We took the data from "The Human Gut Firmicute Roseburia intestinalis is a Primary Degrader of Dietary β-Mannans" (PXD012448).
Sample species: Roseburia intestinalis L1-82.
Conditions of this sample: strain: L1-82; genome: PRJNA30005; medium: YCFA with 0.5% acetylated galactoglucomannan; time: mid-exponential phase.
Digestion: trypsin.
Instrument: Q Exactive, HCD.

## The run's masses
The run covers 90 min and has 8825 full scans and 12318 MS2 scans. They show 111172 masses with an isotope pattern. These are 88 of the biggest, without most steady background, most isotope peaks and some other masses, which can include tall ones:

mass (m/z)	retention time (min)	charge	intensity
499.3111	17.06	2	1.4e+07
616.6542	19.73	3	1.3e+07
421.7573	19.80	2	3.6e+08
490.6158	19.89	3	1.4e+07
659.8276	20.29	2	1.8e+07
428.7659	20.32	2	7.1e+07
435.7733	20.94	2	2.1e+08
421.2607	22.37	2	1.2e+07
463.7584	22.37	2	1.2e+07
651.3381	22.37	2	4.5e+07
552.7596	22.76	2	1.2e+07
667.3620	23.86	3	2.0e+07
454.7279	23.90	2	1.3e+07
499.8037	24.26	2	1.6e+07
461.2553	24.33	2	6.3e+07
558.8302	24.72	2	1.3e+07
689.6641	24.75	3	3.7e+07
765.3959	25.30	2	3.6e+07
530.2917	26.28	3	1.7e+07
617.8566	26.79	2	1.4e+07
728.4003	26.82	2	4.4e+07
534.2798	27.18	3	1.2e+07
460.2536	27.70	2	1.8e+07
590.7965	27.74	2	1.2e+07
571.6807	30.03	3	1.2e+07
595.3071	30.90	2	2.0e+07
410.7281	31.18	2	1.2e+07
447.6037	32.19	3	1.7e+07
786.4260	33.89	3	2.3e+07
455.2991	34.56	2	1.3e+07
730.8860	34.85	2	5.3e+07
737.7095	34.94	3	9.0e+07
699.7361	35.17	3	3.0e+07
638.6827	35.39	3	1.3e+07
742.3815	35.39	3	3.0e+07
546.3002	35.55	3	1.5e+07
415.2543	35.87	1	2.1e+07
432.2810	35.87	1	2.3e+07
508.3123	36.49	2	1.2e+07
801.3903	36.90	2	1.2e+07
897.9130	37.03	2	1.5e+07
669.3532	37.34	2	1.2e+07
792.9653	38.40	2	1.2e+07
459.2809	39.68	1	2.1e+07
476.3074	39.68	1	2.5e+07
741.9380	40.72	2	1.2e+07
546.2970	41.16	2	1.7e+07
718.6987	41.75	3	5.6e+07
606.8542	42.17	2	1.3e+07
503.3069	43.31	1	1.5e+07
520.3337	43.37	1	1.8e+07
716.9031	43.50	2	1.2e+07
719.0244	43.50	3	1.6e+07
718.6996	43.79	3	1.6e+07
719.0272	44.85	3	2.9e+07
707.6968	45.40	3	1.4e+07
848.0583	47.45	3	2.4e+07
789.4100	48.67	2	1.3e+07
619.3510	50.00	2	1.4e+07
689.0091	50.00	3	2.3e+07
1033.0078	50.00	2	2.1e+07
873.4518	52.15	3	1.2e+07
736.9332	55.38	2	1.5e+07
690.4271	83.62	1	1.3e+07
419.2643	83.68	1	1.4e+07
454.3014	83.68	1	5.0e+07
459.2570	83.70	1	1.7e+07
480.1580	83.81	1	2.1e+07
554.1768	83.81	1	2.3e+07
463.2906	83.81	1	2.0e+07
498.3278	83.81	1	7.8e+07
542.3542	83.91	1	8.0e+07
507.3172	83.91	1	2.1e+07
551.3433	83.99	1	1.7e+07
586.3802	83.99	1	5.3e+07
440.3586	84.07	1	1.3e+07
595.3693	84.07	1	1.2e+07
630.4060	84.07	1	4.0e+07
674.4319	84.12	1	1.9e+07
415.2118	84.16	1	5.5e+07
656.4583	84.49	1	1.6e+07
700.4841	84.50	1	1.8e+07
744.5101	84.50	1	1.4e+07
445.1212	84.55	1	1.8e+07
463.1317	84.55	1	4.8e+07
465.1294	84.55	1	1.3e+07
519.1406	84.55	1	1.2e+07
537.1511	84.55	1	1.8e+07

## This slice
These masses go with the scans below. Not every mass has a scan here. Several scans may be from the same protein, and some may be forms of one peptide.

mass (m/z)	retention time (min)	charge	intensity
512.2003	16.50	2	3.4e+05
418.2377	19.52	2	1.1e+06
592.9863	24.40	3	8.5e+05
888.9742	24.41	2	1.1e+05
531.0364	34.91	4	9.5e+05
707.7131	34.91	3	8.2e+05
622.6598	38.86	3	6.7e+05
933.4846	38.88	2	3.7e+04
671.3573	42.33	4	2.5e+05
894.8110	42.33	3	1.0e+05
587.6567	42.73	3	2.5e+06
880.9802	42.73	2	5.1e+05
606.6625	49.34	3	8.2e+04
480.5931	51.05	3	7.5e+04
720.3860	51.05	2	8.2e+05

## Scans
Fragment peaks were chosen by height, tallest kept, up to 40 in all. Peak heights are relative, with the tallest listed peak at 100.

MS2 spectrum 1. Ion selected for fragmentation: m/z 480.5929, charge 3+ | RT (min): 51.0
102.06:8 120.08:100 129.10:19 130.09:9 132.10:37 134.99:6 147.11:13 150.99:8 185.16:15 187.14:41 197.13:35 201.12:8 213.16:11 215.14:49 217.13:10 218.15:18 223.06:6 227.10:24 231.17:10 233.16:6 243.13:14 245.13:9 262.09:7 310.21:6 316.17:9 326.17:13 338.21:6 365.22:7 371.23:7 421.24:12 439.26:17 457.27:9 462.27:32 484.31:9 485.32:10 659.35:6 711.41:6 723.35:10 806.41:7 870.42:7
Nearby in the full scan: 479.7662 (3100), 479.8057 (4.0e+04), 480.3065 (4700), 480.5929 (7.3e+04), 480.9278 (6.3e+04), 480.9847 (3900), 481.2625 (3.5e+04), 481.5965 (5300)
Fragment assignments: y1+ 147.11, y2+ 218.15, y3+ 365.22, y4+ 462.27, y6+ 723.35, y7+ 870.42, b2+ 243.13, b4+ 457.27, y1-H2O+ 129.10, y1-NH3+ 130.09, y2-NH3+ 201.12, y6-CH4SO+ 659.35, y7-CH4SO+ 806.41, b3-H2O+ 338.21, b4-H2O+ 439.26, a1+ 102.06, a2+ 215.14, internal PF-CO 217.13, internal PF 245.13, internal NM(ox) 262.09, internal PFA 316.17, Imm-F 120.08
Proposed sequence: ELLTLFNM(ox)PFAK 0.99
Source protein: Large ribosomal subunit protein uL5 (rplE, C7GCZ3)

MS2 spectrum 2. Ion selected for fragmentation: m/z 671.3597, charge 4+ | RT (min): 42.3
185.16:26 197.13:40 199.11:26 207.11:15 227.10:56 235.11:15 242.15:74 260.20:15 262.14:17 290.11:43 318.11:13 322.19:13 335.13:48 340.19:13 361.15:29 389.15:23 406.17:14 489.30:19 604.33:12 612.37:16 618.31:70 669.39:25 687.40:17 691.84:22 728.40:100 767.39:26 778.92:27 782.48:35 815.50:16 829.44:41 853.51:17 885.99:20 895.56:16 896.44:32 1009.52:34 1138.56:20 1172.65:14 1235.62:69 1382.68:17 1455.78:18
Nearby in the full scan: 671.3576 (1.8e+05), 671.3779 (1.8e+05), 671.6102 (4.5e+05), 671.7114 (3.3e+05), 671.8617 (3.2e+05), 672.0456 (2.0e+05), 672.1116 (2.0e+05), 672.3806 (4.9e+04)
Fragment assignments: y2+ 262.14, y4+ 489.30, y5+ 604.33, y6+ 767.39, y7+ 896.44, y8+ 1009.52, y9+ 1138.56, y10+ 1235.62, y10++ 618.31, y11+ 1382.68, y11++ 691.84, b3+ 335.13, b4+ 406.17, b3-NH3+ 318.11, b4-NH3+ 389.15, internal ALG 242.15, internal PEI 340.19
Proposed sequence: GNYALGIKEQLIFPEIEYDKVDK 0.99
Source protein: Large ribosomal subunit protein uL5 (rplE, C7GCZ3)

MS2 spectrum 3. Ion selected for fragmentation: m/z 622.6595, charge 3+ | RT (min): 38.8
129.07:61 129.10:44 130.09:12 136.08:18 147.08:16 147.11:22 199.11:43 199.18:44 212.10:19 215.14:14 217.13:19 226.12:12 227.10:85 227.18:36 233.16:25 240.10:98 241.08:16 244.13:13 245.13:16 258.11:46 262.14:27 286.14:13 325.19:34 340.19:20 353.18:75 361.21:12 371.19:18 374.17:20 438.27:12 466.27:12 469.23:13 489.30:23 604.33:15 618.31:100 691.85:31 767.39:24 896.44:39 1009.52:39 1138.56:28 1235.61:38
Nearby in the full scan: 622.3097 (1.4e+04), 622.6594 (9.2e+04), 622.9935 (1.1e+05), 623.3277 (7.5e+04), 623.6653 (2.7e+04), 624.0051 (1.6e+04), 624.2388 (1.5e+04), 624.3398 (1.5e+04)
Against scan 2, the neutral mass is about 816.45 Da lighter. Recurring here: that scan's y5+, y6+, y7+, y8+, y9+, y10+, y10++ and y11++.
Fragment assignments: y1+ 147.11, y2+ 262.14, y3+ 361.21, y4+ 489.30, y5+ 604.33, y6+ 767.39, y7+ 896.44, y8+ 1009.52, y9+ 1138.56, y10+ 1235.61, y10++ 618.31, y11++ 691.85, b2+ 258.11, b3+ 371.19, y1-H2O+ 129.10, y1-NH3+ 130.09, y2-H2O+ 244.13, b2-H2O+ 240.10, b2-NH3+ 241.08, b3-H2O+ 353.18, b4-H2O+ 466.27, internal PE-CO 199.11, internal LI-CO 199.18, internal FP-CO 217.13, internal PE 227.10, internal LI 227.18, internal FP 245.13, internal PEI 340.19, internal FPE 374.17, internal PEIE 469.23, Imm-Y 136.08
Proposed sequence: EQLIFPEIEYDKVDK 0.99
Source protein: Large ribosomal subunit protein uL5 (rplE, C7GCZ3)

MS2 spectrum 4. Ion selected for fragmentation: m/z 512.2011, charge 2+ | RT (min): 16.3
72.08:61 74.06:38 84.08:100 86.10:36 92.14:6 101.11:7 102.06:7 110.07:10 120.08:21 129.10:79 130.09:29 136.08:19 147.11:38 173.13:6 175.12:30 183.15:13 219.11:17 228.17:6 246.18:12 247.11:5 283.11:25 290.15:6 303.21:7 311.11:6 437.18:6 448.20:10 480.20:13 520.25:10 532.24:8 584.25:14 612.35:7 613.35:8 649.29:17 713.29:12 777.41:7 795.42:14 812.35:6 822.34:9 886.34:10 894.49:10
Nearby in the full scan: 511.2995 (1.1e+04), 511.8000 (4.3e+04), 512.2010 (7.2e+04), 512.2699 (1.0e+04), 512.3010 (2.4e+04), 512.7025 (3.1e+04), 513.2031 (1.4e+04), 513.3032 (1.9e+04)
Fragment assignments: y1+ 175.12, y2+ 290.15, y3+ 437.18, y4+ 584.25, y5+ 713.29, b2+ 311.11, y4-CH4SO+ 520.25, y5-CH4SO+ 649.29, y6-CH4SO+ 812.35, b2-CH4SO+ 247.11, a2+ 283.11, precursor-CH4SO++ 480.20, Imm-E 102.06, Imm-F 120.08, Imm-Y 136.08
Proposed sequence: M(ox)YEFM(ox)DR 0.99
Source protein: Large ribosomal subunit protein uL5 (rplE, C7GCZ3)

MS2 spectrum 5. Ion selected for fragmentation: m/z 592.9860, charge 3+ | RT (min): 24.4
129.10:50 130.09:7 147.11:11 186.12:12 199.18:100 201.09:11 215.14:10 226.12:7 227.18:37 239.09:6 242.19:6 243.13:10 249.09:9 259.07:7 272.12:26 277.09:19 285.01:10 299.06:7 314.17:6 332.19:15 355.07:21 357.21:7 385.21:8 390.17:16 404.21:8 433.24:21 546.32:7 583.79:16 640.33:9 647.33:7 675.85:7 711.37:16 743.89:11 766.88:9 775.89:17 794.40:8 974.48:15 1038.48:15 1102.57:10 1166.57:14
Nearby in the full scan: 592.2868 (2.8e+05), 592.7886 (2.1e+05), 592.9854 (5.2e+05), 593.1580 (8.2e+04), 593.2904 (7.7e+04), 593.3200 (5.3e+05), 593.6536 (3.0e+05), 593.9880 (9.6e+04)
Fragment assignments: y1+ 147.11, y3+ 332.19, y4+ 433.24, y5+ 546.32, y9+ 1038.48, y10+ 1166.57, y10++ 583.79, y11++ 640.33, y12++ 675.85, y13++ 711.37, y14++ 775.89, b2+ 227.18, y1-H2O+ 129.10, y1-NH3+ 130.09, y9-CH4SO+ 974.48, y10-CH4SO+ 1102.57, y14-CH4SO++ 743.89, y14-H2O++ 766.88, a2+ 199.18, internal EA 201.09, internal TI 215.14, internal IK 242.19, internal LE 243.13, internal M(ox)E-CO 249.09, internal M(ox)E-H2O 259.07, internal EAA 272.12, internal M(ox)E 277.09, internal LEA 314.17, internal IKD 357.21, internal LEAA 385.21
Proposed sequence: LLEAAIKDM(ox)ETITGQK 0.99
Source protein: Large ribosomal subunit protein uL5 (rplE, C7GCZ3)

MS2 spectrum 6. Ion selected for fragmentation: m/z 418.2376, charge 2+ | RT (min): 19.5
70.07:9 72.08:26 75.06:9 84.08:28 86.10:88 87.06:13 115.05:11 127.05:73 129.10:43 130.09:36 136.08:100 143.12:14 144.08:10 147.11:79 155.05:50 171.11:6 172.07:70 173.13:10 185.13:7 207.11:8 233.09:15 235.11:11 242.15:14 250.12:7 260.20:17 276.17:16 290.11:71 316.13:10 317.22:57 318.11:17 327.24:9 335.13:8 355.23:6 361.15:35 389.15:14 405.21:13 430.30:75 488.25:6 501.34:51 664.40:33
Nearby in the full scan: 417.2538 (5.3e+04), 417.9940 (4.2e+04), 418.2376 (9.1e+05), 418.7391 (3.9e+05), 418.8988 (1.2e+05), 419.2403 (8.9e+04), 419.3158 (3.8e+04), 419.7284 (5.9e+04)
Fragment assignments: y1+ 147.11, y2+ 260.20, y3+ 317.22, y4+ 430.30, y5+ 501.34, y6+ 664.40, b2+ 172.07, b3+ 335.13, y1-H2O+ 129.10, y1-NH3+ 130.09, b2-NH3+ 155.05, b3-NH3+ 318.11, b4-NH3+ 389.15, a2+ 144.08, internal LG-CO 143.12, internal LG 171.11, internal AL 185.13, internal YA-CO 207.11, internal YA 235.11, internal ALG 242.15, internal ALGI 355.23, internal YALG 405.21, Imm-K-NH3 84.08, Imm-L/I 86.10, Imm-N 87.06, Imm-Y 136.08
Proposed sequence: GNYALGIK 0.99
Source protein: Large ribosomal subunit protein uL5 (rplE, C7GCZ3)

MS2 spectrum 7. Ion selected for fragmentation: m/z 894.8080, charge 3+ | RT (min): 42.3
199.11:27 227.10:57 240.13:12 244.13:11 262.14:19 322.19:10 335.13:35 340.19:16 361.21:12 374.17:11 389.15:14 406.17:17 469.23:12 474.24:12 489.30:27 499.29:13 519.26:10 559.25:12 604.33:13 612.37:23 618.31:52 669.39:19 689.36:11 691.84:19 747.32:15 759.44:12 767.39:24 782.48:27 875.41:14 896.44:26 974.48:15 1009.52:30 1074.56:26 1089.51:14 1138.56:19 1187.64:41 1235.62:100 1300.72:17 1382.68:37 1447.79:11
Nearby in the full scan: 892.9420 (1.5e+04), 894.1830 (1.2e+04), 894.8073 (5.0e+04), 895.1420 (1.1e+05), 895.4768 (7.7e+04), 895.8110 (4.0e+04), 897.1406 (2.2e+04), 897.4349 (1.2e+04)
The same neutral mass as scan 2, at another charge and at about the same time. Recurring here: scan 2's y6+, y7+, y8+, y9+, y10+, y10++, y11+ and y11++.
Fragment assignments: y2+ 262.14, y3+ 361.21, y4+ 489.30, y5+ 604.33, y6+ 767.39, y7+ 896.44, y8+ 1009.52, y9+ 1138.56, y10+ 1235.62, y10++ 618.31, y11+ 1382.68, y11++ 691.84, b3+ 335.13, b4+ 406.17, b5+ 519.26, b7+ 689.36, b10+ 1074.56, b11+ 1187.64, b12+ 1300.72, b13+ 1447.79, y2-H2O+ 244.13, b4-NH3+ 389.15, b6-NH3+ 559.25, internal PE-CO 199.11, internal PE 227.10, internal PEI 340.19, internal FPE 374.17, internal PEIE 469.23, internal IKEQ 499.29, internal PEIEYD 747.32
Proposed sequence: GNYALGIKEQLIFPEIEYDKVDK 0.99
Source protein: Large ribosomal subunit protein uL5 (rplE, C7GCZ3)

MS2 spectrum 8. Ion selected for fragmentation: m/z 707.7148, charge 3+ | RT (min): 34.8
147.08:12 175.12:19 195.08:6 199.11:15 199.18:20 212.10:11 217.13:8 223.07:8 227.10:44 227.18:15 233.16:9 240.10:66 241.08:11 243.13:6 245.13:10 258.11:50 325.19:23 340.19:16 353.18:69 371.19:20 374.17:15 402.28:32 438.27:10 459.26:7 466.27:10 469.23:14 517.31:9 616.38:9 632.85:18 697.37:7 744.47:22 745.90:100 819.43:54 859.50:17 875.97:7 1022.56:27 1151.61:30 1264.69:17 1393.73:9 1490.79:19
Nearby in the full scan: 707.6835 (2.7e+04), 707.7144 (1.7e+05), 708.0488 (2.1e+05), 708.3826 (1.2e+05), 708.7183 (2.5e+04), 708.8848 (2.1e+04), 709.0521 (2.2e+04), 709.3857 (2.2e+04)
Compared with scan 3, the neutral mass is about 255.17 Da heavier. Shared peaks include that scan's b2+ and b3+. Moved by the same mass: scan 3's y1+ to 402.28 (y3+ here), y2+ to 517.31 (y4+ here), y3+ to 616.38 (y5+ here), y4+ to 744.47 (y6+ here), y5+ to 859.50 (y7+ here).
Fragment assignments: y1+ 175.12, y3+ 402.28, y4+ 517.31, y5+ 616.38, y6+ 744.47, y7+ 859.50, y8+ 1022.56, y9+ 1151.61, y10+ 1264.69, y10++ 632.85, y11+ 1393.73, y11++ 697.37, y12+ 1490.79, y12++ 745.90, y13++ 819.43, y14++ 875.97, b2+ 258.11, b3+ 371.19, b2-H2O+ 240.10, b2-NH3+ 241.08, b3-H2O+ 353.18, b4-H2O+ 466.27, internal PE-CO 199.11, internal LI-CO 199.18, internal FP-CO 217.13, internal PE 227.10, internal LI 227.18, internal EI 243.13, internal FP 245.13, internal PEI 340.19, internal FPE 374.17, internal PEIE 469.23
Proposed sequence: EQLIFPEIEYDKVDKVR 0.99
Source protein: Large ribosomal subunit protein uL5 (rplE, C7GCZ3)

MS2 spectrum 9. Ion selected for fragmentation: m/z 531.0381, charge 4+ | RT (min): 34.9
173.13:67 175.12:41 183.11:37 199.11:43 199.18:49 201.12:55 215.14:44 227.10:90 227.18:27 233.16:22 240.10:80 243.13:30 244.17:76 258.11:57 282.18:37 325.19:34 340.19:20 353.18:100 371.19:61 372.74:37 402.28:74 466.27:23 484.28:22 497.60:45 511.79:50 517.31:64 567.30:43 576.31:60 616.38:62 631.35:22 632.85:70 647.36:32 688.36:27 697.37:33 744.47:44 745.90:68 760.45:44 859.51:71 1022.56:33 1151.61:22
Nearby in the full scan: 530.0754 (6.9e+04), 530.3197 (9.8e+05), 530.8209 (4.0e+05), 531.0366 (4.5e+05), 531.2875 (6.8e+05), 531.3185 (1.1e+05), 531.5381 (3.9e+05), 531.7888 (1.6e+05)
The same neutral mass as scan 8, at another charge and at about the same time. The peaks in common include that scan's y5+, y6+, y7+, y8+, y9+, y10++, y11++ and y12++.
Fragment assignments: y1+ 175.12, y3+ 402.28, y4+ 517.31, y5+ 616.38, y6+ 744.47, y6++ 372.74, y7+ 859.51, y8+ 1022.56, y8++ 511.79, y9+ 1151.61, y9++ 576.31, y10++ 632.85, y11++ 697.37, y12++ 745.90, y12+++ 497.60, b2+ 258.11, b3+ 371.19, b4+ 484.28, b5+ 631.35, y9-H2O++ 567.30, y11-H2O++ 688.36, b2-H2O+ 240.10, b3-H2O+ 353.18, b4-H2O+ 466.27, internal PE-CO 199.11, internal LI-CO 199.18, internal EI-CO 215.14, internal PE 227.10, internal LI 227.18, internal EI 243.13, internal PEI 340.19
Proposed sequence: EQLIFPEIEYDKVDKVR 0.99
Source protein: Large ribosomal subunit protein uL5 (rplE, C7GCZ3)

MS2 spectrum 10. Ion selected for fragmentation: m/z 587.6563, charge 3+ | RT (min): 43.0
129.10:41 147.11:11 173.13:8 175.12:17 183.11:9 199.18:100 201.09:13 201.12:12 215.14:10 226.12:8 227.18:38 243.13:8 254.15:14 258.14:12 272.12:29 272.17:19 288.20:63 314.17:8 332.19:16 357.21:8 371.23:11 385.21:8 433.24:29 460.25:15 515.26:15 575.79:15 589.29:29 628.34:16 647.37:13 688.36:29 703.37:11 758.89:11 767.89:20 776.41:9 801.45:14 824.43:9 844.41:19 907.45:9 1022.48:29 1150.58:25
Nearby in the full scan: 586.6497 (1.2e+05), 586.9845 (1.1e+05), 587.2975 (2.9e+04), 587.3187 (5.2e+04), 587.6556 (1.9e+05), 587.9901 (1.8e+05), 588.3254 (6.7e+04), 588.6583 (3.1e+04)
Compared with scan 5, the neutral mass is about 15.99 Da lighter. Shared peaks include that scan's b2+, y1+, y3+ and y4+. Shifted by that mass, divided by the ion's charge: scan 5's y9+ to 1022.48, y10+ to 1150.58, y10++ to 575.79, y13++ to 703.37, y14++ to 767.89.
Fragment assignments: y1+ 147.11, y3+ 332.19, y4+ 433.24, y6+ 647.37, y7+ 776.41, y8+ 907.45, y9+ 1022.48, y10+ 1150.58, y10++ 575.79, y13++ 703.37, y14++ 767.89, y15++ 824.43, b2+ 227.18, y1-H2O+ 129.10, y2-NH3+ 258.14, y14-H2O++ 758.89, a2+ 199.18, internal EA 201.09, internal TI 215.14, internal LE 243.13, internal EAA 272.12, internal LEA 314.17, internal IKD 357.21, internal LEAA 385.21
Proposed sequence: LLEAAIKDMETITGQK 0.99
Source protein: Large ribosomal subunit protein uL5 (rplE, C7GCZ3)

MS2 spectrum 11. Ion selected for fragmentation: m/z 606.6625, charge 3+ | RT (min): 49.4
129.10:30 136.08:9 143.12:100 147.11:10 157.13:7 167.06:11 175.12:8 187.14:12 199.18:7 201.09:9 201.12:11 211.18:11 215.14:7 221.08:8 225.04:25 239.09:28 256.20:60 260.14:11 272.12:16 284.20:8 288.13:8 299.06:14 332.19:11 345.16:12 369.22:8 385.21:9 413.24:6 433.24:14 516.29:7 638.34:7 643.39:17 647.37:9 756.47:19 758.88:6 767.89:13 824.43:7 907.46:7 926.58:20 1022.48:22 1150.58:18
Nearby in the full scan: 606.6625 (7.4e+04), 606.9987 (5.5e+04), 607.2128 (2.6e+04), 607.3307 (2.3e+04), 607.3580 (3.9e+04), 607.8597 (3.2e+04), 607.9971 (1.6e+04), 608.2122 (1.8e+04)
Against scan 10, this peptide measures about 57.02 Da heavier. Recurring here: scan 10's y3+, y4+, y6+, y8+, y9+, y10+, y14++ and y15++. Shifted by that mass: scan 10's b2+ to 284.20.
Fragment assignments: y1+ 147.11, y3+ 332.19, y4+ 433.24, y6+ 647.37, y8+ 907.46, y9+ 1022.48, y10+ 1150.58, y14++ 767.89, y15++ 824.43, b2+ 284.20, b3+ 413.24, y1-H2O+ 129.10, y14-H2O++ 758.88, a1+ 143.12, a2+ 256.20, internal TI-CO 187.14, internal EA 201.09, internal TI 215.14, internal EAA 272.12, internal LEAA 385.21
Proposed sequence: (cam)-LLEAAIKDMETITGQK 0.85
Source protein: Large ribosomal subunit protein uL5 (rplE, C7GCZ3)

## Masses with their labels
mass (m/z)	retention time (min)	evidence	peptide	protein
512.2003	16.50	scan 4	M(ox)YEFM(ox)DR	rplE
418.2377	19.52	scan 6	GNYALGIK	rplE
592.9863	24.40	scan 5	LLEAAIKDM(ox)ETITGQK	rplE
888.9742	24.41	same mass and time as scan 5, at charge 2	LLEAAIKDM(ox)ETITGQK	rplE
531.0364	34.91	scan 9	EQLIFPEIEYDKVDKVR	rplE
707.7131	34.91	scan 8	EQLIFPEIEYDKVDKVR	rplE
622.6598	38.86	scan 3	EQLIFPEIEYDKVDK	rplE
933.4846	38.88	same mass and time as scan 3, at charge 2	EQLIFPEIEYDKVDK	rplE
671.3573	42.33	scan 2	GNYALGIKEQLIFPEIEYDKVDK	rplE
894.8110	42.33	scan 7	GNYALGIKEQLIFPEIEYDKVDK	rplE
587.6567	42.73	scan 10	LLEAAIKDMETITGQK	rplE
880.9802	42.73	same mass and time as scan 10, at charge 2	LLEAAIKDMETITGQK	rplE
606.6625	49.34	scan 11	(cam)-LLEAAIKDMETITGQK	rplE
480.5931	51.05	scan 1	ELLTLFNM(ox)PFAK	rplE
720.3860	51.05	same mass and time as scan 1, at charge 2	ELLTLFNM(ox)PFAK	rplE

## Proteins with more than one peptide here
- Scans 1, 2, 3, 4, 5, 6, 7, 8, 9, 10 and 11: 7 peptides of Large ribosomal subunit protein uL5 (rplE, C7GCZ3). These scans cover residues 49-64, 96-102, 126-150 and 168-179 of its 179 residues.